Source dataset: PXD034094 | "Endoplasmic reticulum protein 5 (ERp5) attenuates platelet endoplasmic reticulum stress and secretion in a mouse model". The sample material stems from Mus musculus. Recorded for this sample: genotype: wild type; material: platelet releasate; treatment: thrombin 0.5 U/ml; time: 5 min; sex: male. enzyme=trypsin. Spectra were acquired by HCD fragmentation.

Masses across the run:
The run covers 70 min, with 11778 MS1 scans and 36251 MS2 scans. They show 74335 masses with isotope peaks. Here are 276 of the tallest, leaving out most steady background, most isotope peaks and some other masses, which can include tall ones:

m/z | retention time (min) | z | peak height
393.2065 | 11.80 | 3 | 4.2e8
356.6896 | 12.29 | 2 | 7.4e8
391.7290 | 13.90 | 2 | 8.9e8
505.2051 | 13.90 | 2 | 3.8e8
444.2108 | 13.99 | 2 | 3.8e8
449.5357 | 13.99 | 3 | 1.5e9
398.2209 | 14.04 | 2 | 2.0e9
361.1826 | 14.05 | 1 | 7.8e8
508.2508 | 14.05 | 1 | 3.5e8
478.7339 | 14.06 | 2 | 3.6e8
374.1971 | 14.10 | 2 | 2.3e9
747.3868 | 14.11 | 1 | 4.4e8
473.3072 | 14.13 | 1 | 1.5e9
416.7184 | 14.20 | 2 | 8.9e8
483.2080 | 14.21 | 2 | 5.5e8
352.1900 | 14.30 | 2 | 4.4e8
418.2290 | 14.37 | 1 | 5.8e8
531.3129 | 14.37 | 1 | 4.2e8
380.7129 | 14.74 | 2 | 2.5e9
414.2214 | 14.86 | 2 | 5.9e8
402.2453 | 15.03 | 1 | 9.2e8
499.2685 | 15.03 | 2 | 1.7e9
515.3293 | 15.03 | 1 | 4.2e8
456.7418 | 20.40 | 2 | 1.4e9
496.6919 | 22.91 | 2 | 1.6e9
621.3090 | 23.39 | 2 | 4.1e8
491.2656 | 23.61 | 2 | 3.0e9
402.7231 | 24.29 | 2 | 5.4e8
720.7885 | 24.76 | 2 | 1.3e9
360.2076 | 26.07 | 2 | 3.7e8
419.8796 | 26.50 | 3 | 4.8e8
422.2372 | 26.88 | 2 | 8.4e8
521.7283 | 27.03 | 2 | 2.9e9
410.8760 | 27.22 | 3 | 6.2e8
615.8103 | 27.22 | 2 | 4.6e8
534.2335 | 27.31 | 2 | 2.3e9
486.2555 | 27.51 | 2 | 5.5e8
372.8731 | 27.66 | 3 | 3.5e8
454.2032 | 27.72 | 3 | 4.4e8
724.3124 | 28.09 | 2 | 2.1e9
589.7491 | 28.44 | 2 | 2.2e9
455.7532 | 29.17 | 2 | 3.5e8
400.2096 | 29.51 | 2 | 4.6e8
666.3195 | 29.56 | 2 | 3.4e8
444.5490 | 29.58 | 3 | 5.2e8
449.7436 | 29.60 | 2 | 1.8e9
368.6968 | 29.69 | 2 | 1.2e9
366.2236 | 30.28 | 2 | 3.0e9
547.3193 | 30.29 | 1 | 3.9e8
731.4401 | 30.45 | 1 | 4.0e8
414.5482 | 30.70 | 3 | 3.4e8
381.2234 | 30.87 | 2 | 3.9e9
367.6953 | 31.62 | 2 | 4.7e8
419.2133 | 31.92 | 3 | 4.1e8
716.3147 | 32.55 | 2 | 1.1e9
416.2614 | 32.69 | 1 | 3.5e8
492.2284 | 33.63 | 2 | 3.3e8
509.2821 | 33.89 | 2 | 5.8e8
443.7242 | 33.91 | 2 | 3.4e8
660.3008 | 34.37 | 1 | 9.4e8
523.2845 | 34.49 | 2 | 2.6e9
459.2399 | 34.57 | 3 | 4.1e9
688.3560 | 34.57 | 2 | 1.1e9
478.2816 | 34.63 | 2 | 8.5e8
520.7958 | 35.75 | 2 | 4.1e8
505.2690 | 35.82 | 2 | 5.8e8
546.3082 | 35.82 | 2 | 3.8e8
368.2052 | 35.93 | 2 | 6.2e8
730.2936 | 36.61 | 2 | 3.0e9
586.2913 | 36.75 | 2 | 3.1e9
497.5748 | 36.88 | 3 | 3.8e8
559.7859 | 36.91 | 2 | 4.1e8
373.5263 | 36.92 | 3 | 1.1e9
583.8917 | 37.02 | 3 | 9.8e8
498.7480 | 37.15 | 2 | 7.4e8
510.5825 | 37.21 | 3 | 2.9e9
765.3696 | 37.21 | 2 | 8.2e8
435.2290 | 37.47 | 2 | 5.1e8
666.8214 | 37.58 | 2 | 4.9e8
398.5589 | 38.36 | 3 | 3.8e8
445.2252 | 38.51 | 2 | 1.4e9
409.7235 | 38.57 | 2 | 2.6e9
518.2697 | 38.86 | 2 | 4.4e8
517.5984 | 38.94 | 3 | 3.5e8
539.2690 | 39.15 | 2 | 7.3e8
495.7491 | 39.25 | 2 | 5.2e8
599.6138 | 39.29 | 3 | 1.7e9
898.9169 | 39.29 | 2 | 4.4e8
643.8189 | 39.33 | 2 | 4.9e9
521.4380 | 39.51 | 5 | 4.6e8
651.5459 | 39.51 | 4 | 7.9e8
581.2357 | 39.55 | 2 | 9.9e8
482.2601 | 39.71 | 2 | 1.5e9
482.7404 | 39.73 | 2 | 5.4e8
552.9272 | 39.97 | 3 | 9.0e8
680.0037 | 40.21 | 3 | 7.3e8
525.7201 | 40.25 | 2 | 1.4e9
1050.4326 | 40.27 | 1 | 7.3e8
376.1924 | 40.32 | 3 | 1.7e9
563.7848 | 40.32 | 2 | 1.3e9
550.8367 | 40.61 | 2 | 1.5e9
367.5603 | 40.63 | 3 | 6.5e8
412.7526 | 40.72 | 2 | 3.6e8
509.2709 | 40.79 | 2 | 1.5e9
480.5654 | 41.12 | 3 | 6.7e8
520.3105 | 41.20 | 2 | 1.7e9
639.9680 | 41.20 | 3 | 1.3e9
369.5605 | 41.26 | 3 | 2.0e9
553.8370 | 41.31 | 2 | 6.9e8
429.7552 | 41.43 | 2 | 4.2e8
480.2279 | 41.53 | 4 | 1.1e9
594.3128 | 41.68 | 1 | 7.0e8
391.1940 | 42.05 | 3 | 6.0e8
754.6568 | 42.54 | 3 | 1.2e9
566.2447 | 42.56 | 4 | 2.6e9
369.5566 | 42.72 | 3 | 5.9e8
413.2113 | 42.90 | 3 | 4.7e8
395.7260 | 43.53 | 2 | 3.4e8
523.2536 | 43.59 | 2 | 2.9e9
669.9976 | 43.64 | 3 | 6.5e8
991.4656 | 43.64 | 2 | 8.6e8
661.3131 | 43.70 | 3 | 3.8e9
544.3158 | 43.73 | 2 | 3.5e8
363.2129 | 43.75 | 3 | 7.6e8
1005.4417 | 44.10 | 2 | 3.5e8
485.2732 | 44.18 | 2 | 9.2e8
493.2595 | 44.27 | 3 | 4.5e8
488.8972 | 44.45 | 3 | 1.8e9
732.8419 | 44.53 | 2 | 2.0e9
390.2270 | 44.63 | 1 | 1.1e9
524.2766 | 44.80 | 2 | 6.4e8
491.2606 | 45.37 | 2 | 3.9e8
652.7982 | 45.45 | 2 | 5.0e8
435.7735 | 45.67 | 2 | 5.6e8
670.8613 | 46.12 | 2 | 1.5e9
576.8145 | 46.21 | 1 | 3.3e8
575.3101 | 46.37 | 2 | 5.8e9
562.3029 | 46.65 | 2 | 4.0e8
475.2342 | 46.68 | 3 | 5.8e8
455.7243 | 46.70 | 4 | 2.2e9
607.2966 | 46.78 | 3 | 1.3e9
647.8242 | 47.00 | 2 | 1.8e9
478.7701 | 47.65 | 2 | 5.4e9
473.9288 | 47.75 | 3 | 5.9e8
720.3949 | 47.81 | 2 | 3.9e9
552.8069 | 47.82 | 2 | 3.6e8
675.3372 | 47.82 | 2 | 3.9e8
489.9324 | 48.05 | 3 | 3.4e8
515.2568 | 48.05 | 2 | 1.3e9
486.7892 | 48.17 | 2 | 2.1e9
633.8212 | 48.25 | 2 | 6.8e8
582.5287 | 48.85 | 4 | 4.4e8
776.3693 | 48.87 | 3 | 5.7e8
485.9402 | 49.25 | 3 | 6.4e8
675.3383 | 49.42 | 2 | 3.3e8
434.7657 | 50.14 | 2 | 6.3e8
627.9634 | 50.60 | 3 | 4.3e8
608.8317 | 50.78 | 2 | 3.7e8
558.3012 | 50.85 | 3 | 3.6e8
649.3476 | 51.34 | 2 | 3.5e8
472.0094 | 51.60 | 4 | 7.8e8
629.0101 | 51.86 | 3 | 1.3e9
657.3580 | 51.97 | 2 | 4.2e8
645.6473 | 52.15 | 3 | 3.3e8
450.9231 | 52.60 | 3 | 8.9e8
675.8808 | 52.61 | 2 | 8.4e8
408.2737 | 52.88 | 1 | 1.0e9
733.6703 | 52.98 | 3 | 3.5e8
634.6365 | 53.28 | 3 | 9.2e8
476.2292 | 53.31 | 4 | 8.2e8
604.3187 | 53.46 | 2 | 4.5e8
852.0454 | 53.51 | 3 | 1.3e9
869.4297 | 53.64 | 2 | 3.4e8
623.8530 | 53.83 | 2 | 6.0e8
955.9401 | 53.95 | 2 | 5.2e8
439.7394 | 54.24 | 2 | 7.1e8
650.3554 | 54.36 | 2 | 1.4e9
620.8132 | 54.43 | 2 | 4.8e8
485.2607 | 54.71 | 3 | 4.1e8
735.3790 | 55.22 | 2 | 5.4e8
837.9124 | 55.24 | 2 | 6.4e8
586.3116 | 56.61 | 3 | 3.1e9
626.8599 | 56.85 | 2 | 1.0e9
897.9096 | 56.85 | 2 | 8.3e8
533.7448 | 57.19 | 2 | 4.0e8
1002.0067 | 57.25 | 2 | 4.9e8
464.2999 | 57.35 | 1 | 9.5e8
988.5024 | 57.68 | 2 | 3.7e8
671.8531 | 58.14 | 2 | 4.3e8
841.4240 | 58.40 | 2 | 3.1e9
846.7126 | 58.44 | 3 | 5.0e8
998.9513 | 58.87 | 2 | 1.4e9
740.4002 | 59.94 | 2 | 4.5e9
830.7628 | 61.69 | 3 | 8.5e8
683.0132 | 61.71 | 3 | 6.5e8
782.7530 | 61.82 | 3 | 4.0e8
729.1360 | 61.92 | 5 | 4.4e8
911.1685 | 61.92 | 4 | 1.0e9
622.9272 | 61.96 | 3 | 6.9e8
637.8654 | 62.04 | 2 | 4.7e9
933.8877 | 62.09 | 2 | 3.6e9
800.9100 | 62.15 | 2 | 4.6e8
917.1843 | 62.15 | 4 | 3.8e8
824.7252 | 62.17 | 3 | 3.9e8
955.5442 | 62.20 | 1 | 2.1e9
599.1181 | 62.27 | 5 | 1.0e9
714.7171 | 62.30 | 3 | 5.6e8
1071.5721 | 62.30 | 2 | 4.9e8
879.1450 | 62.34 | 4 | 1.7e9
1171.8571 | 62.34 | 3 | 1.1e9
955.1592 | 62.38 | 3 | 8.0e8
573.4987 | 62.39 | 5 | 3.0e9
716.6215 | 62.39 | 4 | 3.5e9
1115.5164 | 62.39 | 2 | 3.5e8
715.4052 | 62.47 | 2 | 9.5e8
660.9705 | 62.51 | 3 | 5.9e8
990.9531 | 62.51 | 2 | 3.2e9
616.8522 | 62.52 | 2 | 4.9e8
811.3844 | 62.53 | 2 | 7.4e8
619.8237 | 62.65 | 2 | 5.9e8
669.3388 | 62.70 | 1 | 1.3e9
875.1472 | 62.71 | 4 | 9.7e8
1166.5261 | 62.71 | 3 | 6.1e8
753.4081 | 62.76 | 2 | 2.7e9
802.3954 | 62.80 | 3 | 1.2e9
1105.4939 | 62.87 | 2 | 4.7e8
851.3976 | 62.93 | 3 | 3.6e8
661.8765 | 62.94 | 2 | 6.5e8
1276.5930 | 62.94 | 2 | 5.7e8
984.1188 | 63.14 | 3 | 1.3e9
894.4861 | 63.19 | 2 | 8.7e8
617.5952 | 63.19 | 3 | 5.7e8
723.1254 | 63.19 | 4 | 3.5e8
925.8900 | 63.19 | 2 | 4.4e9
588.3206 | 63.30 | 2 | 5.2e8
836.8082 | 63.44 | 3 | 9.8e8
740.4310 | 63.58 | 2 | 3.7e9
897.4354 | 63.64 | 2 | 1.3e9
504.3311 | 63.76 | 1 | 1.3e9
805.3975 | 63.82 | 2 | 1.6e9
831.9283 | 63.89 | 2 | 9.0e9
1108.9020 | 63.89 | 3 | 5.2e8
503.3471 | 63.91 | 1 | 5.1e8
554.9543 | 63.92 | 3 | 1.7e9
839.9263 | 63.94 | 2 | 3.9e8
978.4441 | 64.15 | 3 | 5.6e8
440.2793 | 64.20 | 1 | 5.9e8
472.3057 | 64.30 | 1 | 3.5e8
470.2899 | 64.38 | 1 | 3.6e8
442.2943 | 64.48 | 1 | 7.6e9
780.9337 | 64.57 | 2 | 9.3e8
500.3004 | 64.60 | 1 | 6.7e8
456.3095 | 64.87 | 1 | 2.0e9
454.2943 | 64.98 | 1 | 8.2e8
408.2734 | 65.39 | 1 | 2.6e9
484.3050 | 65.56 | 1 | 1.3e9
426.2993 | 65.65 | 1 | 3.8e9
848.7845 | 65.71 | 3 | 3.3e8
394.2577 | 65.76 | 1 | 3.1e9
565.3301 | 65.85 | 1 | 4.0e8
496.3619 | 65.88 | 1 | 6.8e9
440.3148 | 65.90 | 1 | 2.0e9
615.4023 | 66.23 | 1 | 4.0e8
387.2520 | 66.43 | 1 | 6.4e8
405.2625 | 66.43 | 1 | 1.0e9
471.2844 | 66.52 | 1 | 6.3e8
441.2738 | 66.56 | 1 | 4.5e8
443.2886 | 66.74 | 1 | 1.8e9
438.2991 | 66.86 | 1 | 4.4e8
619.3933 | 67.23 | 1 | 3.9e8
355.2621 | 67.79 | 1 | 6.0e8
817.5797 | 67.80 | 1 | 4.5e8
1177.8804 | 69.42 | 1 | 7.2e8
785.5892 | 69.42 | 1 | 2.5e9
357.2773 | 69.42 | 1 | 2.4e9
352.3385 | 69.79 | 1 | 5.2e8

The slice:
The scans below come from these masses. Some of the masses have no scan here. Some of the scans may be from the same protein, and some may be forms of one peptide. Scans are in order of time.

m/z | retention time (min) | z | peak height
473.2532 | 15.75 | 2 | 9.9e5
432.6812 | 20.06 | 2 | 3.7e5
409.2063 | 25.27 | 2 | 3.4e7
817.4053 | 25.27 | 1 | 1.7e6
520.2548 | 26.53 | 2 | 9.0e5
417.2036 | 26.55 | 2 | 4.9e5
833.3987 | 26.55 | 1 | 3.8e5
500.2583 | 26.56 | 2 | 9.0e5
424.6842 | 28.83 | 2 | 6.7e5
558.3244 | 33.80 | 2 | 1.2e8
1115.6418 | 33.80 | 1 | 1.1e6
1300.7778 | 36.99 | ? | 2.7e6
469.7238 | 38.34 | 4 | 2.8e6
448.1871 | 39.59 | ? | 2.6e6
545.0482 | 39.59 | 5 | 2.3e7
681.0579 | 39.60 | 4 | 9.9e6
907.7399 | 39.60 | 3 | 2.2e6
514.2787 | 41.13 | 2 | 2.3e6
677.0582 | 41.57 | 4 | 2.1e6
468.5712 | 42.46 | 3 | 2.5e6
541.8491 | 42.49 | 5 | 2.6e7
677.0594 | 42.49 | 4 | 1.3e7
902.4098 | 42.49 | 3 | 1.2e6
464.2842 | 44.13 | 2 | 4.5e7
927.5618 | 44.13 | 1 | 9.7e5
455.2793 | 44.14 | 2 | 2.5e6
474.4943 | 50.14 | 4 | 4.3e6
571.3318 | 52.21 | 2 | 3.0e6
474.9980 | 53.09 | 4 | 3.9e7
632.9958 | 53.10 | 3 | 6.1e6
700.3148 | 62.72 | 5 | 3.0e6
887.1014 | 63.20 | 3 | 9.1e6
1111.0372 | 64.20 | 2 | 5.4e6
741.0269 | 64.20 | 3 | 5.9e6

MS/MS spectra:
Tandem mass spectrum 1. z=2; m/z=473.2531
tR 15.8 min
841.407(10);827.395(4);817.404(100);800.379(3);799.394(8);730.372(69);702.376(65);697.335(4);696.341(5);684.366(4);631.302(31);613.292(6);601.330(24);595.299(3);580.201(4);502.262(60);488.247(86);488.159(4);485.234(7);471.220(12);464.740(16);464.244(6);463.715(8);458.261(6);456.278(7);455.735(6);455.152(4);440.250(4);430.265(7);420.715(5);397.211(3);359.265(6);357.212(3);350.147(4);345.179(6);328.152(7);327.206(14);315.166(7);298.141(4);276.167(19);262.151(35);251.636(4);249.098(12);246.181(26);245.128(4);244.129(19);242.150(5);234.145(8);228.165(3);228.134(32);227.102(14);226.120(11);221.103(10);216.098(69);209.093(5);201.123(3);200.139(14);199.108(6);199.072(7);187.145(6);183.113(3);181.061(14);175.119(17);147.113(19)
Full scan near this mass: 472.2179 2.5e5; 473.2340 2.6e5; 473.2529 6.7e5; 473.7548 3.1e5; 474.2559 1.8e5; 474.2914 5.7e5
Ions assigned: {"175.119": "y1", "262.151": "y2", "488.247": "y4", "601.330": "y5", "702.376": "y6", "817.404": "y7", "244.129": "b2", "345.179": "b3", "458.261": "b4", "471.220": "y4-NH3", "799.394": "y7-H2O", "800.379": "y7-NH3", "226.120": "b2-H2O", "227.102": "b2-NH3", "328.152": "b3-NH3", "440.250": "b4-H2O", "430.265": "a4", "464.244": "parent-H2O 2+", "464.740": "parent-NH3 2+"}
Sequence: KDTLPESR
Confidence in the match: confident
Lower-ranked matches: none

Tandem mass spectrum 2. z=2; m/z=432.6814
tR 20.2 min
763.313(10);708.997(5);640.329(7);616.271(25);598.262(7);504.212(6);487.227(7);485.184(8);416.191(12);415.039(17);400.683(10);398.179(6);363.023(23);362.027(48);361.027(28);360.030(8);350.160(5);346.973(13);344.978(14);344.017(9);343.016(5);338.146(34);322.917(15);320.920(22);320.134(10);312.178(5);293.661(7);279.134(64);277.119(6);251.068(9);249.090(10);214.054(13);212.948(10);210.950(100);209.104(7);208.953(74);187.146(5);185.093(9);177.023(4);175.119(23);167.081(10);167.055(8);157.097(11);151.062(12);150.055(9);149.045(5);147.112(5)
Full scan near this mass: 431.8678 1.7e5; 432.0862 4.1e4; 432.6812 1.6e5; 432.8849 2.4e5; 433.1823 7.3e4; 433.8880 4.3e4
Ions assigned: {"279.134": "y2", "416.191": "y3", "487.227": "y4", "616.271": "y5", "763.313": "y6", "249.090": "b2", "398.179": "y3-H2O", "598.262": "y5-H2O", "185.093": "b2-CH4SO", "400.683": "parent-CH4SO 2+"}
Sequence: TM(+15.99)EAHPY
Confidence in the match: confident
Lower-ranked matches: none

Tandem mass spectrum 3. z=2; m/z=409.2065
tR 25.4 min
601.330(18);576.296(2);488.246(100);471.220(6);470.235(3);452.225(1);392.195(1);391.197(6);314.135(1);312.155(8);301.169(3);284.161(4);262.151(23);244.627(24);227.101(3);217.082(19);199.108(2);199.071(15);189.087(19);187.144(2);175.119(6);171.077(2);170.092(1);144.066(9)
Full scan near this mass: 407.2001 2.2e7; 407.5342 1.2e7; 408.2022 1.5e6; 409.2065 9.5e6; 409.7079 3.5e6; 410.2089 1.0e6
Compared with scan 1, this peptide measures about 128.09 Da lighter. Recurring here: scan 1's y1, y2, y4 and y5. Moved by the same mass: scan 1's b3 to 217.082 (b2 here).
Ions assigned: {"175.119": "y1", "262.151": "y2", "391.197": "y3", "488.246": "y4", "244.627": "y4 2+", "601.330": "y5", "301.169": "y5 2+", "217.082": "b2", "470.235": "y4-H2O", "471.220": "y4-NH3", "199.071": "b2-H2O", "312.155": "b3-H2O", "189.087": "a2", "199.108": "int(PE-CO)", "227.101": "int(PE)", "314.135": "int(PES)"}
Sequence: DTLPESR
Confidence in the match: confident
Lower-ranked matches: none

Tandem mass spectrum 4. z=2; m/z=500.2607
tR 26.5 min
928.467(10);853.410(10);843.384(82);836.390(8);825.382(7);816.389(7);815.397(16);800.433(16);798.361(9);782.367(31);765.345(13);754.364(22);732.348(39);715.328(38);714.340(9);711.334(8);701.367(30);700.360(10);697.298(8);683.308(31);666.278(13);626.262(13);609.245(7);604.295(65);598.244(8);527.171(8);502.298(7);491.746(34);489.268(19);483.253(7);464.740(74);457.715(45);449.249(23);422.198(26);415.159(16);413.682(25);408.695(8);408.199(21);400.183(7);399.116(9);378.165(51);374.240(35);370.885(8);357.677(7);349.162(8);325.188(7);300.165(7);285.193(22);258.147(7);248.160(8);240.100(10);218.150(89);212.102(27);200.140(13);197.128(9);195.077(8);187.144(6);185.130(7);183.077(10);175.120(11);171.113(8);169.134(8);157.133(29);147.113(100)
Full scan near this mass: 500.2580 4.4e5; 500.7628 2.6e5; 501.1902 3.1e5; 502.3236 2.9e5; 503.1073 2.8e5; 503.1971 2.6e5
Ions assigned: {"147.113": "y1", "218.150": "y2", "374.240": "y4", "489.268": "y5", "604.295": "y6", "732.348": "y7", "815.397": "y8", "408.199": "y8 2+", "928.467": "y9", "464.740": "y9 2+", "185.130": "b2", "683.308": "b7", "782.367": "b8", "853.410": "b9", "200.140": "y2-H2O", "714.340": "y7-H2O", "715.328": "y7-NH3", "357.677": "y7-H2O 2+", "798.361": "y8-NH3", "609.245": "b6-NH3", "666.278": "b7-NH3", "765.345": "b8-NH3", "836.390": "b9-NH3", "157.133": "a2", "491.746": "parent-NH3 2+", "169.134": "int(LT(-18.01)-CO)", "171.113": "int(VA)", "197.128": "int(LT(-18.01))", "212.102": "int(T(-18.01)Q)", "325.188": "int(LT(-18.01)Q)"}
Sequence: ALT(-18.01)QDDGVAK
Confidence in the match: probable
Lower-ranked matches: none

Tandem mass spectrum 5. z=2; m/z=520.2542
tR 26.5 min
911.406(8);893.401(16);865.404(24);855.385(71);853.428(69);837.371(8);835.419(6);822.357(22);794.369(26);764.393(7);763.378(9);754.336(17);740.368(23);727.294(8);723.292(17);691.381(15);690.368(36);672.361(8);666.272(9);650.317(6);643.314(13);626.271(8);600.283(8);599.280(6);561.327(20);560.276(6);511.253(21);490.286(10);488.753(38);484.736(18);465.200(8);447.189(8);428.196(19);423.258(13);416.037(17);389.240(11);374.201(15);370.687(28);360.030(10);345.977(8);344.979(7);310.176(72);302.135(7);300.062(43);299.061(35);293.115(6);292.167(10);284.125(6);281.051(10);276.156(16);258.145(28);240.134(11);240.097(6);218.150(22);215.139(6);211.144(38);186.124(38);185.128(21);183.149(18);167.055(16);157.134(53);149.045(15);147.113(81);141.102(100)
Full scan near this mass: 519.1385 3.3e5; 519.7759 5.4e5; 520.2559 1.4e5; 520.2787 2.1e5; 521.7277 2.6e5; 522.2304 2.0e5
Compared with scan 4, the neutral mass is about 39.99 Da heavier. Shared peaks include that scan's b2, y1 and y2. Moved by the same mass, divided by the ion's charge: scan 4's b7 to 723.292, b8 to 822.357, b9 to 893.401, y8 to 855.385, y8 2+ to 428.196.
Ions assigned: {"147.113": "y1", "218.150": "y2", "511.253": "y5", "626.271": "y6", "754.336": "y7", "855.385": "y8", "428.196": "y8 2+", "484.736": "y9 2+", "185.128": "b2", "666.272": "b6", "723.292": "b7", "822.357": "b8", "893.401": "b9", "837.371": "y8-H2O", "157.134": "a2", "794.369": "a8", "865.404": "a9"}
Sequence: ALTQDDGVAK with a sodium ion in place of a proton (+21.982 Da); the site is not settled
Confidence in the match: probable
Lower-ranked matches: none

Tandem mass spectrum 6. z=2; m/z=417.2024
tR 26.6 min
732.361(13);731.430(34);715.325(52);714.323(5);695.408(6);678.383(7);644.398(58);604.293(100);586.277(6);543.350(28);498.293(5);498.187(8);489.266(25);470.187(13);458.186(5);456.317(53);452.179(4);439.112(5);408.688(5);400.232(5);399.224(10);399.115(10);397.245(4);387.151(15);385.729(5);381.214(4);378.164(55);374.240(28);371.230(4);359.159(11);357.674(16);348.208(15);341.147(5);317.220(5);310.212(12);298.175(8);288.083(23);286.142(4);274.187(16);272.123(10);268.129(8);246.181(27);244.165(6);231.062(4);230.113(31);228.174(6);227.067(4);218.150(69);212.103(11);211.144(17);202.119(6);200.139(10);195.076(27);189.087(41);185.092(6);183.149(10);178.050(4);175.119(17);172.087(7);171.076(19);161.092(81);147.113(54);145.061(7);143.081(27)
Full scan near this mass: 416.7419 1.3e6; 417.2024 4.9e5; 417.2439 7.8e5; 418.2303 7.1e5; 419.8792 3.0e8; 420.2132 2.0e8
Relative to scan 4, the neutral mass is about 166.12 Da lighter. The two peak together, so the shorter may have broken off the longer in the ion source. Recurring here: scan 4's y1, y2, y4, y5 and y6.
Ions assigned: {"147.113": "y1", "218.150": "y2", "317.220": "y3", "374.240": "y4", "489.266": "y5", "604.293": "y6", "230.113": "b2", "200.139": "y2-H2O", "586.277": "y6-H2O", "715.325": "y7-NH3", "357.674": "y7-H2O 2+", "212.103": "b2-H2O", "202.119": "a2", "408.688": "parent-NH3 2+", "272.123": "int(DGV)", "288.083": "int(DDG)", "387.151": "int(DDGV)"}
Sequence: TQDDGVAK
Confidence in the match: confident
Lower-ranked matches: none

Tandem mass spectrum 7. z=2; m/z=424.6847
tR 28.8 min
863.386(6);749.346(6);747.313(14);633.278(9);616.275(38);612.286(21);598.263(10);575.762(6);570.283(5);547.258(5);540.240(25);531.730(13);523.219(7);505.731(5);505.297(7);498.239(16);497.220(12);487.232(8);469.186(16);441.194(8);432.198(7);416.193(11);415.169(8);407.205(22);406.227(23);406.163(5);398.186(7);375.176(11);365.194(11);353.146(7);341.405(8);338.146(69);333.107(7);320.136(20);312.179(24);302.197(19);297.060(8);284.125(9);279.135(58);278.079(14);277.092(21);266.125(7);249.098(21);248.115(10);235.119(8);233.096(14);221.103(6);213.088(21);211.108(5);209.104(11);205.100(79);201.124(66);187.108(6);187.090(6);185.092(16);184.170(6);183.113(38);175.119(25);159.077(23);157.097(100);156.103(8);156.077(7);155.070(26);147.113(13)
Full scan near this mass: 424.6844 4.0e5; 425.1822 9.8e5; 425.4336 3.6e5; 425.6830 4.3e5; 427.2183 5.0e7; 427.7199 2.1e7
Relative to scan 2, the neutral mass is about 15.99 Da lighter. The peaks in common include that scan's y2, y3, y4 and y5. Shifted by that mass: scan 2's b2 to 233.096, y6 to 747.313.
Ions assigned: {"279.135": "y2", "416.193": "y3", "487.232": "y4", "616.275": "y5", "747.313": "y6", "233.096": "b2", "398.186": "y3-H2O", "598.263": "y5-H2O", "415.169": "b4-H2O", "205.100": "a2", "320.136": "int(EAH-H2O)", "338.146": "int(EAH)", "469.186": "int(MEAH)"}
Sequence: TMEAHPY
Confidence in the match: confident
Lower-ranked matches: none

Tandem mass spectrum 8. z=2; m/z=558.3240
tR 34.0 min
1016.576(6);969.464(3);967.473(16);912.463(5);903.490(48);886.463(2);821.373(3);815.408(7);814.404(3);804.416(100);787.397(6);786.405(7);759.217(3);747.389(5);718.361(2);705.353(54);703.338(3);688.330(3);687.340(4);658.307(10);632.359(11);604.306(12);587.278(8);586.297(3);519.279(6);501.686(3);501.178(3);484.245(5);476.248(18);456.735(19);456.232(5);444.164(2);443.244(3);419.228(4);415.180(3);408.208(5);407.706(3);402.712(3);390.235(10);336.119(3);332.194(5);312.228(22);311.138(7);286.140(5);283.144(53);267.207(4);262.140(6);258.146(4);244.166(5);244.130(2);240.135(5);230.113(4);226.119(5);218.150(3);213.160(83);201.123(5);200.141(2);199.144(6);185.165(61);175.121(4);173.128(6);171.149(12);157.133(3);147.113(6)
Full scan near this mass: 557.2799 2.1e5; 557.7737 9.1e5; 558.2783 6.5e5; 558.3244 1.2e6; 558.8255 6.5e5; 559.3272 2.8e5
Ions assigned: {"147.113": "y1", "218.150": "y2", "332.194": "y3", "419.228": "y4", "476.248": "y5", "604.306": "y6", "705.353": "y7", "804.416": "y8", "402.712": "y8 2+", "903.490": "y9", "1016.576": "y10", "213.160": "b2", "312.228": "b3", "200.141": "y2-H2O", "201.123": "y2-NH3", "230.113": "y5-NH3 2+", "586.297": "y6-H2O", "587.278": "y6-NH3", "687.340": "y7-H2O", "688.330": "y7-NH3", "786.405": "y8-H2O", "787.397": "y8-NH3", "886.463": "y9-NH3", "443.244": "y9-H2O 2+", "185.165": "a2", "171.149": "int(VV-CO)", "199.144": "int(VV)"}
Sequence: VLVVTQGSNAK
Confidence in the match: confident
Lower-ranked matches: none
Likely co-fragmented peptide: FYGDLEKDK (2+), giving y2 262.140, b2 311.138, y3 390.235, y4 519.279, y5 632.359, y6 747.389, y8 967.473

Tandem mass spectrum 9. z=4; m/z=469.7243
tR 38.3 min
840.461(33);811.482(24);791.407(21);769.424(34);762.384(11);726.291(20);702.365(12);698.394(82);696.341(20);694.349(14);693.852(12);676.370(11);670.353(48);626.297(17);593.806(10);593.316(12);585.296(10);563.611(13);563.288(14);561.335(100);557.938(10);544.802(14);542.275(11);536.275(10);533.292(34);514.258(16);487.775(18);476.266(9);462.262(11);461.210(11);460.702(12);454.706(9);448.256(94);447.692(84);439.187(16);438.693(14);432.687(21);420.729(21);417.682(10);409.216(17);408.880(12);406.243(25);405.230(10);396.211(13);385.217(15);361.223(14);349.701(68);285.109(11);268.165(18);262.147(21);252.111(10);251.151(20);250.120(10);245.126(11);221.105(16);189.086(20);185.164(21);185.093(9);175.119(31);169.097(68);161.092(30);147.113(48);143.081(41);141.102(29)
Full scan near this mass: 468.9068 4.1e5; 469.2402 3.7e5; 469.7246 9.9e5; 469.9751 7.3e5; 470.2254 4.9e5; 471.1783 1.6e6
Ions assigned: {"175.119": "y1", "262.147": "y2", "361.223": "y3", "448.256": "y4", "561.335": "y5", "698.394": "y6", "349.701": "y6 2+", "811.482": "y7", "406.243": "y7 2+", "487.775": "y8 2+", "544.802": "y9 2+", "702.365": "y12 2+", "514.258": "y13 3+", "189.086": "b2", "439.187": "b11 3+", "245.126": "y2-NH3", "536.275": "y9-NH3 2+", "693.852": "y12-NH3 2+", "285.109": "b5-H2O 2+", "161.092": "a2", "251.151": "int(LH)", "252.111": "int(HN)", "694.349": "y12-NH3 2+ isotope"}
Sequence: STM(+15.99)HNSNNYLHLSVSR
Confidence in the match: probable
Lower-ranked matches: STMH(+15.99)NSNNYLHLSVSR [unlikely]
These differ only in where the modification sits.

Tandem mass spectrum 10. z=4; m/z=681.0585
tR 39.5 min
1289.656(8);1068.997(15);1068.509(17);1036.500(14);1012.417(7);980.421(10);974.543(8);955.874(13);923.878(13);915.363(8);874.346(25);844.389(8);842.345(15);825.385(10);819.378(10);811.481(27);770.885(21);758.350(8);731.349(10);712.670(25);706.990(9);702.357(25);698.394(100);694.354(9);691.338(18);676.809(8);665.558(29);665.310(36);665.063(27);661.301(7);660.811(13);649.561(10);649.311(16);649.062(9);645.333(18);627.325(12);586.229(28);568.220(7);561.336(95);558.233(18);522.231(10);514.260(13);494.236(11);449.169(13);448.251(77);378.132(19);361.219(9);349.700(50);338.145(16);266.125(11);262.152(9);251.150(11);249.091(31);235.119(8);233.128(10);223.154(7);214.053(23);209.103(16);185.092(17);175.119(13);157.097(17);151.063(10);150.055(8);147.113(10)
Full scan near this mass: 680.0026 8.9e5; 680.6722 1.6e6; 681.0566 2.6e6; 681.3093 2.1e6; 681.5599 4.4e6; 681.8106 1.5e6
Compared with scan 9, the neutral mass is about 845.34 Da heavier. Shared peaks include that scan's y3, y4, y5, y6, y6 2+, y7, y12 2+ and y13 3+.
Ions assigned: {"175.119": "y1", "262.152": "y2", "361.219": "y3", "448.251": "y4", "561.336": "y5", "698.394": "y6", "349.700": "y6 2+", "811.481": "y7", "974.543": "y8", "1289.656": "y11", "645.333": "y11 2+", "702.357": "y12 2+", "770.885": "y13 2+", "514.260": "y13 3+", "1068.509": "y18 2+", "712.670": "y18 3+", "758.350": "y19 3+", "249.091": "b2", "378.132": "b3", "449.169": "b4", "586.229": "b5", "874.346": "b15 2+", "955.874": "b16 2+", "1012.417": "b17 2+", "1036.500": "y18-CH4SO 2+", "185.092": "b2-CH4SO", "522.231": "b5-CH4SO", "568.220": "b5-H2O", "915.363": "b8-H2O", "558.233": "a5", "665.063": "parent-CH4SO 4+", "676.809": "parent-NH3 4+", "209.103": "int(AH)", "223.154": "int(LH-CO)", "235.119": "int(HP)", "251.150": "int(LH)", "338.145": "int(EAH)", "665.310": "parent-CH4SO 4+ isotope", "665.558": "parent-CH4SO 4+ 2nd isotope"}
Sequence: TM(+15.99)EAHPYSTM(+15.99)HNSNNYLHLSVSR
Confidence in the match: confident
Lower-ranked matches: none

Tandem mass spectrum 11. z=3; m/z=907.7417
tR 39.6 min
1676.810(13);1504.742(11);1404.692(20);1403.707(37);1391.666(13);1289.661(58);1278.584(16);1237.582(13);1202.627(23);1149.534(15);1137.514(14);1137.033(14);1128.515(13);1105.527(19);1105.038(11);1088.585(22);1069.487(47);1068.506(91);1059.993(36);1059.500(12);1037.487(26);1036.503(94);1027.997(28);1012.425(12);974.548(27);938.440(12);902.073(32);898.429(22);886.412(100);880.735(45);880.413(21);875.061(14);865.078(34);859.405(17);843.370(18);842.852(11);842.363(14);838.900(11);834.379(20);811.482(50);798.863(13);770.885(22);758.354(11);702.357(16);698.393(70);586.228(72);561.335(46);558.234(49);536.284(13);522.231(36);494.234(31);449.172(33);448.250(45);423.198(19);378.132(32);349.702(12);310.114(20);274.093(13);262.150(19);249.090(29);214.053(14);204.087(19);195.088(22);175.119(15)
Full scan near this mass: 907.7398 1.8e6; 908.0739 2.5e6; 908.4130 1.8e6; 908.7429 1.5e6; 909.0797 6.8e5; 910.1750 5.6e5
Same neutral mass as scan 10, at another charge and at about the same time. Recurring here: that scan's y6, y6 2+, y7, y8, y11, y12 2+, y13 2+ and y18 2+.
Ions assigned: {"175.119": "y1", "262.150": "y2", "448.250": "y4", "561.335": "y5", "698.393": "y6", "349.702": "y6 2+", "811.482": "y7", "974.548": "y8", "1088.585": "y9", "1202.627": "y10", "1289.661": "y11", "1403.707": "y12", "702.357": "y12 2+", "770.885": "y13 2+", "938.440": "y16 2+", "1068.506": "y18 2+", "1137.033": "y19 2+", "249.090": "b2", "378.132": "b3", "449.172": "b4", "586.228": "b5", "1012.425": "b17 2+", "536.284": "y9-NH3 2+", "886.412": "y15-NH3 2+", "1036.503": "y18-CH4SO 2+", "1059.500": "y18-H2O 2+", "1059.993": "y18-NH3 2+", "1105.038": "y19-CH4SO 2+", "1128.515": "y19-NH3 2+", "522.231": "b5-CH4SO", "558.234": "a5", "902.073": "parent-NH3 3+"}
Sequence: TM(+15.99)EAHPYSTM(+15.99)HNSNNYLHLSVSR
Confidence in the match: confident
Lower-ranked matches: none

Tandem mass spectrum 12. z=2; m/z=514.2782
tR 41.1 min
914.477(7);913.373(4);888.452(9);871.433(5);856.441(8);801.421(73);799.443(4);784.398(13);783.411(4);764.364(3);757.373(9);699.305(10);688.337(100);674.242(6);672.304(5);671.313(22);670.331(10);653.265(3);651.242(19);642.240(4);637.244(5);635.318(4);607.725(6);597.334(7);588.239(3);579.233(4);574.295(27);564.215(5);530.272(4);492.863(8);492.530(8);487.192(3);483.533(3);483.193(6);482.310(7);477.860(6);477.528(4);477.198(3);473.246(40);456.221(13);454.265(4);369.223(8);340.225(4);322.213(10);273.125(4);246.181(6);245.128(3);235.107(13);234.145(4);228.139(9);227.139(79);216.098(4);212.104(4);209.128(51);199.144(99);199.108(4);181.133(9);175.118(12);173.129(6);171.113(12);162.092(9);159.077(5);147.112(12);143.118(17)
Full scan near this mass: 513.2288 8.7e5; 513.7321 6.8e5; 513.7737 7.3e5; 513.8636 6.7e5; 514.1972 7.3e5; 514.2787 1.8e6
Ions assigned: {"175.118": "y1", "473.246": "y4", "574.295": "y5", "688.337": "y6", "801.421": "y7", "888.452": "y8", "227.139": "b2", "340.225": "b3", "454.265": "b4", "245.128": "y2-NH3", "456.221": "y4-NH3", "670.331": "y6-H2O", "671.313": "y6-NH3", "783.411": "y7-H2O", "784.398": "y7-NH3", "871.433": "y8-NH3", "209.128": "b2-H2O", "322.213": "b3-H2O", "199.144": "a2", "171.113": "int(TP-CO)", "199.108": "int(TP)", "212.104": "int(PN)", "216.098": "int(NT)"}
Sequence: (+26.02)-LSINTPNSR
Confidence in the match: probable
Lower-ranked matches: none

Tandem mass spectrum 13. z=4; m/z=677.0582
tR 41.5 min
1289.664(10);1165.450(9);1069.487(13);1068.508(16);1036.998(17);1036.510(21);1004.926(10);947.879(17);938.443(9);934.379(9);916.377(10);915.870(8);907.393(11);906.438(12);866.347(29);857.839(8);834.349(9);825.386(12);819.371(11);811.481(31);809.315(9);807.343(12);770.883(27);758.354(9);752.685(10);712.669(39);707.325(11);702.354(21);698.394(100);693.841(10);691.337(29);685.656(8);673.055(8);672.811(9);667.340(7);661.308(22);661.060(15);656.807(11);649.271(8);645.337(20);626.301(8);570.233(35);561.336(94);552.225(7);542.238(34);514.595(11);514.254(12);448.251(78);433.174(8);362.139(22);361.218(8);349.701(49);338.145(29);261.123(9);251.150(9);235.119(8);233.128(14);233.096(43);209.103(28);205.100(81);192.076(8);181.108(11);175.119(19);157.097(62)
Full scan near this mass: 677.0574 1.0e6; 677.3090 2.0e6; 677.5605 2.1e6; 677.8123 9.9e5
Relative to scan 11, this peptide measures about 16.00 Da lighter. The peaks in common include scan 11's y6, y6 2+, y7, y11, y12 2+, y13 2+, y16 2+ and y18 2+. Shifted by that mass: scan 11's b2 to 233.096, b3 to 362.139, b4 to 433.174, b5 to 570.233.
Ions assigned: {"175.119": "y1", "361.218": "y3", "448.251": "y4", "561.336": "y5", "698.394": "y6", "349.701": "y6 2+", "811.481": "y7", "1289.664": "y11", "645.337": "y11 2+", "702.354": "y12 2+", "770.883": "y13 2+", "514.254": "y13 3+", "938.443": "y16 2+", "1068.508": "y18 2+", "712.669": "y18 3+", "758.354": "y19 3+", "233.096": "b2", "362.139": "b3", "433.174": "b4", "570.233": "b5", "1165.450": "b10", "809.315": "b14 2+", "866.347": "b15 2+", "947.879": "b16 2+", "693.841": "y12-NH3 2+", "906.438": "y16-CH4SO 2+", "552.225": "b5-H2O", "649.271": "b6-H2O", "857.839": "b15-NH3 2+", "205.100": "a2", "542.238": "a5", "661.060": "parent-CH4SO 4+", "672.811": "parent-NH3 4+", "181.108": "int(AH-CO)", "209.103": "int(AH)", "233.128": "int(PY-CO)", "235.119": "int(HP)", "251.150": "int(LH)", "261.123": "int(PY)", "338.145": "int(EAH)", "661.308": "parent-CH4SO 4+ isotope"}
Sequence: TMEAHPYSTM(+15.99)HNSNNYLHLSVSR
Confidence in the match: confident
Lower-ranked matches: none

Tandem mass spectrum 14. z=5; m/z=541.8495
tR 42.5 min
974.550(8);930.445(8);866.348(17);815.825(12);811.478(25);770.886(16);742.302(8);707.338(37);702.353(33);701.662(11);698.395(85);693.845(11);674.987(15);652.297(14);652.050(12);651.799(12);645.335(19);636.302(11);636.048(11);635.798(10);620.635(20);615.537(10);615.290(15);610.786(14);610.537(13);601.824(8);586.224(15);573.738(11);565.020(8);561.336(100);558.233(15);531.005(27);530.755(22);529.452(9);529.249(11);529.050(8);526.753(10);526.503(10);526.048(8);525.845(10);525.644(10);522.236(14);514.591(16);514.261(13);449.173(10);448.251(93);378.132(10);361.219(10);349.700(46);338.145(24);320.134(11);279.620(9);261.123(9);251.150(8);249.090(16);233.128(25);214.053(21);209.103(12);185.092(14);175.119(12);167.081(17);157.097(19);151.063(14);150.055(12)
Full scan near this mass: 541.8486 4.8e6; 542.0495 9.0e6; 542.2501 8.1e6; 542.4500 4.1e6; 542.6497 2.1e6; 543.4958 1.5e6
The same neutral mass as scan 13, in a different charge state. A modification may sit on another residue here, which would move the fragments between the two sites. Recurring here: scan 13's y5, y6, y6 2+, y7, y11 2+, y12 2+, y13 2+ and y13 3+.
Ions assigned: {"175.119": "y1", "361.219": "y3", "448.251": "y4", "561.336": "y5", "698.395": "y6", "349.700": "y6 2+", "811.478": "y7", "974.550": "y8", "601.824": "y10 2+", "645.335": "y11 2+", "702.353": "y12 2+", "770.886": "y13 2+", "514.261": "y13 3+", "930.445": "y16 2+", "620.635": "y16 3+", "674.987": "y17 3+", "707.338": "y18 3+", "249.090": "b2", "378.132": "b3", "449.173": "b4", "586.224": "b5", "866.348": "b15 2+", "693.845": "y12-NH3 2+", "185.092": "b2-CH4SO", "558.233": "a5", "529.050": "parent-CH4SO 5+", "209.103": "int(AH)", "233.128": "int(PY-CO)", "251.150": "int(LH)", "261.123": "int(PY)", "320.134": "int(EAH-H2O)", "338.145": "int(EAH)", "514.591": "y13 3+ isotope", "529.249": "parent-CH4SO 5+ isotope", "529.452": "parent-CH4SO 5+ 2nd isotope"}
Sequence: TM(+15.99)EAHPYSTMHNSNNYLHLSVSR
Confidence in the match: confident
Lower-ranked matches: none

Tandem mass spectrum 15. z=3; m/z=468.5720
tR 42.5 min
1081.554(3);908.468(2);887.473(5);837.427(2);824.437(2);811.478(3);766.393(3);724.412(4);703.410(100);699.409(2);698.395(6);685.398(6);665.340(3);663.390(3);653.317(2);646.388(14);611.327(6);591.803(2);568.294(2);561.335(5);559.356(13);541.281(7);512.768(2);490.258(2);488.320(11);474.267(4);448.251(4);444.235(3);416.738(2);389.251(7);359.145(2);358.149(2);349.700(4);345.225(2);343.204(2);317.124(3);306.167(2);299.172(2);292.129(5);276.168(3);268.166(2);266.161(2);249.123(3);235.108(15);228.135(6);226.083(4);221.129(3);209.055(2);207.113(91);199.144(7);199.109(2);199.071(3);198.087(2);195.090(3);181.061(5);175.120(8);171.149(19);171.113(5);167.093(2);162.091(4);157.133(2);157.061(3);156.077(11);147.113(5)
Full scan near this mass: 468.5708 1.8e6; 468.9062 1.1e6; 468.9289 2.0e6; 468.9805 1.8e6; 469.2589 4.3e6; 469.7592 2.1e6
Against scan 9, this peptide measures about 472.17 Da lighter. The peaks in common include that scan's y1, y4, y5, y6, y6 2+ and y7.
Ions assigned: {"175.120": "y1", "448.251": "y4", "561.335": "y5", "698.395": "y6", "349.700": "y6 2+", "811.478": "y7"}
Sequence: NSNNYLHLSVSR
Confidence in the match: likely
Lower-ranked matches: none

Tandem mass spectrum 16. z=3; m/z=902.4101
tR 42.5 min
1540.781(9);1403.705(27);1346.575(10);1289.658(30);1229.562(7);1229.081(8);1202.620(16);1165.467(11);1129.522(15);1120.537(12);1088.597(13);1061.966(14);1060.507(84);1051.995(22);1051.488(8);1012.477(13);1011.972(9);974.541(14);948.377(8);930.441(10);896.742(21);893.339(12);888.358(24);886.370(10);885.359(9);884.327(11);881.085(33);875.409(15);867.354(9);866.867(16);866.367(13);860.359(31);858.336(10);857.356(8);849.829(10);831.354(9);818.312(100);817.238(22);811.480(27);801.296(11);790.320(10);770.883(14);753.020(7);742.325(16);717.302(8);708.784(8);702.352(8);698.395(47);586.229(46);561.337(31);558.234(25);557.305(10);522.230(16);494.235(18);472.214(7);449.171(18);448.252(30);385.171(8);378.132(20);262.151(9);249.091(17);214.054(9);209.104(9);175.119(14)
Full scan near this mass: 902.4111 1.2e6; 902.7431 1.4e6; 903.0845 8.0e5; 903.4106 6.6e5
Same neutral mass as scan 14, in a different charge state and at about the same time. The peaks in common include that scan's y4, y5, y6, y7, y8, y12 2+, y13 2+ and y16 2+.
Ions assigned: {"175.119": "y1", "262.151": "y2", "448.252": "y4", "561.337": "y5", "698.395": "y6", "811.480": "y7", "974.541": "y8", "1088.597": "y9", "1202.620": "y10", "1289.658": "y11", "1403.705": "y12", "702.352": "y12 2+", "1540.781": "y13", "770.883": "y13 2+", "930.441": "y16 2+", "1011.972": "y17 2+", "1060.507": "y18 2+", "1229.081": "y21 2+", "249.091": "b2", "378.132": "b3", "449.171": "b4", "586.229": "b5", "1165.467": "b10", "708.784": "b12 2+", "1051.488": "y18-H2O 2+", "1051.995": "y18-NH3 2+", "385.171": "b4-CH4SO", "522.230": "b5-CH4SO", "558.234": "a5", "881.085": "parent-CH4SO 3+", "896.742": "parent-NH3 3+", "209.104": "int(AH)", "717.302": "int(PYSTMH)", "1012.477": "y17 2+ isotope"}
Sequence: TM(+15.99)EAHPYSTMHNSNNYLHLSVSR
Confidence in the match: confident
Lower-ranked matches: none

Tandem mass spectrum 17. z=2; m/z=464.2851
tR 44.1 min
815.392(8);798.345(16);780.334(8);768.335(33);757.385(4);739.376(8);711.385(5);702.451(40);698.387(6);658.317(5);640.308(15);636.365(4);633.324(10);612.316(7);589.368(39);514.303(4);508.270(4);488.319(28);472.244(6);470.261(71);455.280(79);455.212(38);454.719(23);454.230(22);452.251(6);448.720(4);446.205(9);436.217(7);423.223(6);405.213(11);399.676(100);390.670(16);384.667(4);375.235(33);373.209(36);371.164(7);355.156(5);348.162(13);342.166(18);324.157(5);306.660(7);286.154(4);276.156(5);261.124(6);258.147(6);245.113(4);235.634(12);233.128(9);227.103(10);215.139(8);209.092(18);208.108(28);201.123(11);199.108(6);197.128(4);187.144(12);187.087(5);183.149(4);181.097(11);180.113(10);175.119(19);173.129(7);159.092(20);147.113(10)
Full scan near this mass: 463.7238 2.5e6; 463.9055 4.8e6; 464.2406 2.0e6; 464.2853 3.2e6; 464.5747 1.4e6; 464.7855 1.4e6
Ions assigned: {"175.119": "y1", "375.235": "y3", "488.319": "y4", "589.368": "y5", "702.451": "y6", "208.108": "b2-H2O", "209.092": "b2-NH3", "423.223": "b4-NH3", "636.365": "b6-H2O", "455.280": "parent-H2O 2+"}
Sequence: QPLTITVR
Confidence in the match: confident
Lower-ranked matches: none
Likely co-fragmented peptide: EDKVWVYPPEK (3+), giving y1 147.113, y2 276.156, y3 373.209, y4 470.261, y5 633.324, b5 658.317, b6 757.385

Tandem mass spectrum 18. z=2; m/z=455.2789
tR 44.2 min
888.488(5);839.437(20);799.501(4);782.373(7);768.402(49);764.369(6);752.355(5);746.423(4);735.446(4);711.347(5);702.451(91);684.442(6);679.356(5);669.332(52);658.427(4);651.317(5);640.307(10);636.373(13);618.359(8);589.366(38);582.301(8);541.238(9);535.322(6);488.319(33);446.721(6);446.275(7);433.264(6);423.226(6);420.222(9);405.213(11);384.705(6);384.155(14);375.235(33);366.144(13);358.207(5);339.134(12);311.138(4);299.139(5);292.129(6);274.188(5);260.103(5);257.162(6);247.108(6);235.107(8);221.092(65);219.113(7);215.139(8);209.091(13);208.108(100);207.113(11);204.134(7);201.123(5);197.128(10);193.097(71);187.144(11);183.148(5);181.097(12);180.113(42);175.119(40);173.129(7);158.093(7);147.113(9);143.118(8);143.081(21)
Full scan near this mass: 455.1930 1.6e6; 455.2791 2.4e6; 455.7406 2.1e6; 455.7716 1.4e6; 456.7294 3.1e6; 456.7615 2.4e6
Ions assigned: no ion series assigned
Sequence: no confident match

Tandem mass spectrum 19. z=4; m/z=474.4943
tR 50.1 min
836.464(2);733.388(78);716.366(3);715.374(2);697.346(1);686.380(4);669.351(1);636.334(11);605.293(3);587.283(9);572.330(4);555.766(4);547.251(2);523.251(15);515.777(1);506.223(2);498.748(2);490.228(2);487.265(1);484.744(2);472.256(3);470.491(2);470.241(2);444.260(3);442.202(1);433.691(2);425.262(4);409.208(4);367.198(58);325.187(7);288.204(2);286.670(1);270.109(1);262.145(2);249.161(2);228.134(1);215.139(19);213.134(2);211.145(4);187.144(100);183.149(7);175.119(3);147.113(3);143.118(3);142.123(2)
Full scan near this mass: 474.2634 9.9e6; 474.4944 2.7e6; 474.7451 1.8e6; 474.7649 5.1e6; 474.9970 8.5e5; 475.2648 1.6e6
Ions assigned: {"175.119": "y1", "288.204": "y2", "425.262": "y3", "213.134": "y3 2+", "572.330": "y4", "286.670": "y4 2+", "686.380": "y5", "442.202": "b8 2+", "498.748": "b9 2+", "555.766": "b10 2+", "605.293": "b11 2+", "669.351": "y5-NH3", "433.691": "b8-NH3 2+", "490.228": "b9-NH3 2+", "547.251": "b10-NH3 2+", "470.241": "parent-NH3 4+", "470.491": "parent-NH3 4+ isotope"}
Sequence: M(+15.99)ELKPGD(-18.01)NLNVNFHLR
Confidence in the match: unlikely
Lower-ranked matches: ME(-18.01)LKP(+15.99)GDNLNVNFHLR [unlikely]; M(+15.99)E(-18.01)LKPGDNLNVNFHLR [unlikely]
These differ only in where the modification sits.

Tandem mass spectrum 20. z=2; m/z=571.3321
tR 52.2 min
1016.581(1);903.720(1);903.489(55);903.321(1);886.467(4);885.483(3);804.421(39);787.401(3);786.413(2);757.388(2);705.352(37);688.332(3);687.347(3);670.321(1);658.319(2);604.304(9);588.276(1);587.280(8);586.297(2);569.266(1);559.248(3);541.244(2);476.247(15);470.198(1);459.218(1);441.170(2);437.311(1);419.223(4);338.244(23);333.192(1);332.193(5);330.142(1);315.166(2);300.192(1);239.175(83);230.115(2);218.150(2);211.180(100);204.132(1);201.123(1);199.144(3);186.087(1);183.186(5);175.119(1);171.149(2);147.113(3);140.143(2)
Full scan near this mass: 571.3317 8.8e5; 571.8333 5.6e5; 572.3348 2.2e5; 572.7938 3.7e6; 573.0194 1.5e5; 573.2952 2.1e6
Relative to scan 8, this peptide measures about 26.02 Da heavier. Shared peaks include scan 8's y3, y4, y5, y6, y7, y8, y9 and y10. Moved by the same mass: scan 8's b2 to 239.175, b3 to 338.244.
Ions assigned: {"147.113": "y1", "218.150": "y2", "332.193": "y3", "419.223": "y4", "476.247": "y5", "604.304": "y6", "705.352": "y7", "804.421": "y8", "903.489": "y9", "1016.581": "y10", "239.175": "b2", "338.244": "b3", "437.311": "b4", "201.123": "y2-NH3", "315.166": "y3-NH3", "459.218": "y5-NH3", "230.115": "y5-NH3 2+", "586.297": "y6-H2O", "587.280": "y6-NH3", "687.347": "y7-H2O", "688.332": "y7-NH3", "786.413": "y8-H2O", "787.401": "y8-NH3", "885.483": "y9-H2O", "886.467": "y9-NH3", "211.180": "a2", "171.149": "int(VV-CO)", "186.087": "int(QG)", "199.144": "int(VV)", "300.192": "int(VVT)", "330.142": "int(GSNA)"}
Sequence: (+26.02)-VLVVTQGSNAK
Confidence in the match: probable
Lower-ranked matches: none

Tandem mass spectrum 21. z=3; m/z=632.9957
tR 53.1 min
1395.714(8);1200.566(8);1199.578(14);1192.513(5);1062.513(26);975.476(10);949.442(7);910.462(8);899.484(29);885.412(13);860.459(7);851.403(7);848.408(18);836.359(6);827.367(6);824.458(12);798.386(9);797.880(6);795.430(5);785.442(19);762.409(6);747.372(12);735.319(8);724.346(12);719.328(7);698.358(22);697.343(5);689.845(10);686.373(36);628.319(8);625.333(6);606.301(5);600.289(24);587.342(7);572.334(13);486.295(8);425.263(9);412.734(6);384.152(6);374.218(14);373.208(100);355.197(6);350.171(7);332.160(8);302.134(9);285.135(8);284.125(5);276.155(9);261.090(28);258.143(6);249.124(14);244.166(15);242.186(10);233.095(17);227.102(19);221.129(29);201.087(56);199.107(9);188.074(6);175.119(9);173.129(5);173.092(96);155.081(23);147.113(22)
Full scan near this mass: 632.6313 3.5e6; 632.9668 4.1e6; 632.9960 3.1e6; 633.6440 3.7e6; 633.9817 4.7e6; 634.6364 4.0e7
Ions assigned: {"175.119": "y1", "425.263": "y3", "572.334": "y4", "686.373": "y5", "785.442": "y6", "899.484": "y7", "1395.714": "y12", "698.358": "y12 2+", "762.409": "y13 2+", "261.090": "b2", "885.412": "b8", "606.301": "b11 2+", "689.845": "y12-NH3 2+", "233.095": "a2", "384.152": "int(PGDN)"}
Sequence: MELKPGDNLNVNFHLR
Confidence in the match: confident
Lower-ranked matches: none

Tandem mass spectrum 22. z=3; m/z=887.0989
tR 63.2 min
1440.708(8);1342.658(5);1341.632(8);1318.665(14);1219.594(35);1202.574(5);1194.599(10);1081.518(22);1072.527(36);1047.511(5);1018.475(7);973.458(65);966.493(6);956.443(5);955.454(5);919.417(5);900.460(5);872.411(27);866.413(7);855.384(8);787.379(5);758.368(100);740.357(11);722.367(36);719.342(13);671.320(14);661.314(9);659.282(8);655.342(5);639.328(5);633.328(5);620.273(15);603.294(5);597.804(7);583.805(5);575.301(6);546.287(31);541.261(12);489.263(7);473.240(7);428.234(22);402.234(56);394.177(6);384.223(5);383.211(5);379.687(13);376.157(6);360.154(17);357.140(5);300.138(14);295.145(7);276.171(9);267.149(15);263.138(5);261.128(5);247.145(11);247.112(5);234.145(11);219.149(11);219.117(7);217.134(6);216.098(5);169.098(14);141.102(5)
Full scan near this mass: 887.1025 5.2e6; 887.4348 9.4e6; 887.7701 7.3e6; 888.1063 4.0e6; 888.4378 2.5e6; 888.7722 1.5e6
Ions assigned: {"234.145": "y2", "402.234": "y4", "489.263": "y5", "546.287": "y6", "661.314": "y7", "758.368": "y8", "379.687": "y8 2+", "872.411": "y9", "973.458": "y10", "1072.527": "y11", "1219.594": "y12", "1318.665": "y13", "295.145": "b2", "722.367": "b6", "966.493": "b8", "1081.518": "b9", "541.261": "b9 2+", "1194.599": "b10", "597.804": "b10 2+", "1341.632": "b11", "671.320": "b11 2+", "1440.708": "b12", "384.223": "y4-H2O", "740.357": "y8-H2O", "855.384": "y9-NH3", "955.454": "y10-H2O", "1202.574": "y12-NH3", "267.149": "a2", "141.102": "int(PA-CO)", "169.098": "int(PA)", "216.098": "int(TN)", "219.117": "int(M(+15.99)V-CO)", "219.149": "int(VF-CO)", "247.112": "int(M(+15.99)V)", "247.145": "int(VF)", "261.128": "int(LM(+15.99))", "276.171": "int(FK)", "300.138": "int(PAM)", "357.140": "int(PDGS)", "360.154": "int(PFD)", "376.157": "int(DLM(+15.99))", "394.177": "int(M(+15.99)VF)", "428.234": "int(KPAM)", "473.240": "int(PFDL)", "620.273": "int(PFDLM(+15.99))", "659.282": "int(PAMPFD)", "719.342": "int(PFDLM(+15.99)V)"}
Sequence: FFKPAMPFDLM(+15.99)VFVTNPDGSPASK
Confidence in the match: confident
Lower-ranked matches: none

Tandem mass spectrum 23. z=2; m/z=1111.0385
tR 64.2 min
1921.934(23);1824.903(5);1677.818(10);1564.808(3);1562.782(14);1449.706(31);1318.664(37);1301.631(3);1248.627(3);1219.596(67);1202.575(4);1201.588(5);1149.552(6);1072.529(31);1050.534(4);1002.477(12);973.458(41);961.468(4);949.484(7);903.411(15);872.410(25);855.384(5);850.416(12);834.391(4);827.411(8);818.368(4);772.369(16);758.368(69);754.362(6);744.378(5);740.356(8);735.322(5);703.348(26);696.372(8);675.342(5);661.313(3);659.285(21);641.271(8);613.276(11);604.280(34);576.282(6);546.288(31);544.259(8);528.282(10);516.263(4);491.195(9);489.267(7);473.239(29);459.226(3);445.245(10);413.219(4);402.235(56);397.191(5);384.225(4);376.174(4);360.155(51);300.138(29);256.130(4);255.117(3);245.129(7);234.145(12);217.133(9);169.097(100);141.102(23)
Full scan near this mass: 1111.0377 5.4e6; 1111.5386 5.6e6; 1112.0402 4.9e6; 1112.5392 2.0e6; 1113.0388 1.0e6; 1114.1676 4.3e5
Relative to scan 22, this peptide measures about 438.21 Da lighter. Shared peaks include scan 22's y6, y7, y8, y9, y10, y11, y12 and y13. Moved by the same mass: scan 22's b11 to 903.411 (b8 here), b12 to 1002.477 (b9 here).
Ions assigned: {"234.145": "y2", "402.235": "y4", "489.267": "y5", "546.288": "y6", "661.313": "y7", "758.368": "y8", "872.410": "y9", "973.458": "y10", "1072.529": "y11", "1219.596": "y12", "1318.664": "y13", "1449.706": "y14", "1562.782": "y15", "1677.818": "y16", "1921.934": "y18", "961.468": "y18 2+", "169.097": "b2", "300.138": "b3", "397.191": "b4", "544.259": "b5", "659.285": "b6", "772.369": "b7", "903.411": "b8", "1002.477": "b9", "1149.552": "b10", "1248.627": "b11", "384.225": "y4-H2O", "528.282": "y6-H2O", "740.356": "y8-H2O", "855.384": "y9-NH3", "1201.588": "y12-H2O", "1202.575": "y12-NH3", "1301.631": "y13-NH3", "641.271": "b6-H2O", "754.362": "b7-H2O", "141.102": "a2", "516.263": "a5", "744.378": "a7", "217.133": "int(PF-CO)", "245.129": "int(PF)", "256.130": "int(SPA)", "360.155": "int(PFD)", "459.226": "int(DLMV)", "473.239": "int(PFDL)", "491.195": "int(MPFD)", "604.280": "int(PFDLM)", "703.348": "int(PFDLMV)"}
Sequence: PAMPFDLMVFVTNPDGSPASK
Confidence in the match: confident
Lower-ranked matches: none

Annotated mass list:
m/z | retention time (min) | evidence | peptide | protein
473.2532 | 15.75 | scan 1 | KDTLPESR | C3
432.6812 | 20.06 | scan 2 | TM(+15.99)EAHPY | C3
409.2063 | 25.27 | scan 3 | DTLPESR | C3
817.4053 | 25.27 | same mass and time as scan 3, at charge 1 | DTLPESR | C3
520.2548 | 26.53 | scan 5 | ALTQDDGVAK and a sodium ion in place of a proton (+21.982 Da), position not fixed by the fragments | C3
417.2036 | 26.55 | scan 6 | TQDDGVAK | C3
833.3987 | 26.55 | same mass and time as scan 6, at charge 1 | TQDDGVAK | C3
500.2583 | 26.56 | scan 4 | ALT(-18.01)QDDGVAK | C3
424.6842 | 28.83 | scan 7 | TMEAHPY | C3
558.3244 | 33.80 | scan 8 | VLVVTQGSNAK | C3
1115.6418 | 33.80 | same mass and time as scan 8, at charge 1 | VLVVTQGSNAK | C3
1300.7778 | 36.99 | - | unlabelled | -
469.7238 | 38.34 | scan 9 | STM(+15.99)HNSNNYLHLSVSR (site uncertain) | C3
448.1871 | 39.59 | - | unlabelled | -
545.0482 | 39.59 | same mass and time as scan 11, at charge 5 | TM(+15.99)EAHPYSTM(+15.99)HNSNNYLHLSVSR | C3
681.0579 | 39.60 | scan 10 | TM(+15.99)EAHPYSTM(+15.99)HNSNNYLHLSVSR | C3
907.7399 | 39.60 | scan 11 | TM(+15.99)EAHPYSTM(+15.99)HNSNNYLHLSVSR | C3
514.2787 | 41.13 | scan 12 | (+26.02)-LSINTPNSR | C3
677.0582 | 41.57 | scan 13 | TMEAHPYSTM(+15.99)HNSNNYLHLSVSR | C3
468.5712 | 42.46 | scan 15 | NSNNYLHLSVSR (uncertain) | C3, if the peptide is right
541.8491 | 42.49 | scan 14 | TM(+15.99)EAHPYSTMHNSNNYLHLSVSR | C3
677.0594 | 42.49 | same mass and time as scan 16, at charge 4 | TM(+15.99)EAHPYSTMHNSNNYLHLSVSR | C3
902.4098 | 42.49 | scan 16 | TM(+15.99)EAHPYSTMHNSNNYLHLSVSR | C3
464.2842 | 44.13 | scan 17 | QPLTITVR | C3
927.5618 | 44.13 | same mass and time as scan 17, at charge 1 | QPLTITVR | C3
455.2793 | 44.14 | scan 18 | unlabelled | -
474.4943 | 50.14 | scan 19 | M(+15.99)ELKPGD(-18.01)NLNVNFHLR (only a guess) | C3, if the peptide is right
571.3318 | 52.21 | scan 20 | (+26.02)-VLVVTQGSNAK | C3
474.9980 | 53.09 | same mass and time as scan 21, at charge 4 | MELKPGDNLNVNFHLR | C3
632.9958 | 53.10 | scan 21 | MELKPGDNLNVNFHLR | C3
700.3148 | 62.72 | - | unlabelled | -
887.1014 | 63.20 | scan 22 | FFKPAMPFDLM(+15.99)VFVTNPDGSPASK | C3
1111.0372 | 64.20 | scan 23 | PAMPFDLMVFVTNPDGSPASK | C3
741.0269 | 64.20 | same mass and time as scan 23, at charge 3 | PAMPFDLMVFVTNPDGSPASK | C3

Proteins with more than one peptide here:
- Scans 1, 2, 3, 4, 5, 6, 7, 8, 9, 10, 11, 12, 13, 14, 16, 17, 20, 21, 22 and 23: 13 peptides of Complement C3 (C3, P01027). These scans cover residues 364-425, 428-435 and 440-478 of its 1663 residues. Scans 15 and 19 may belong here too.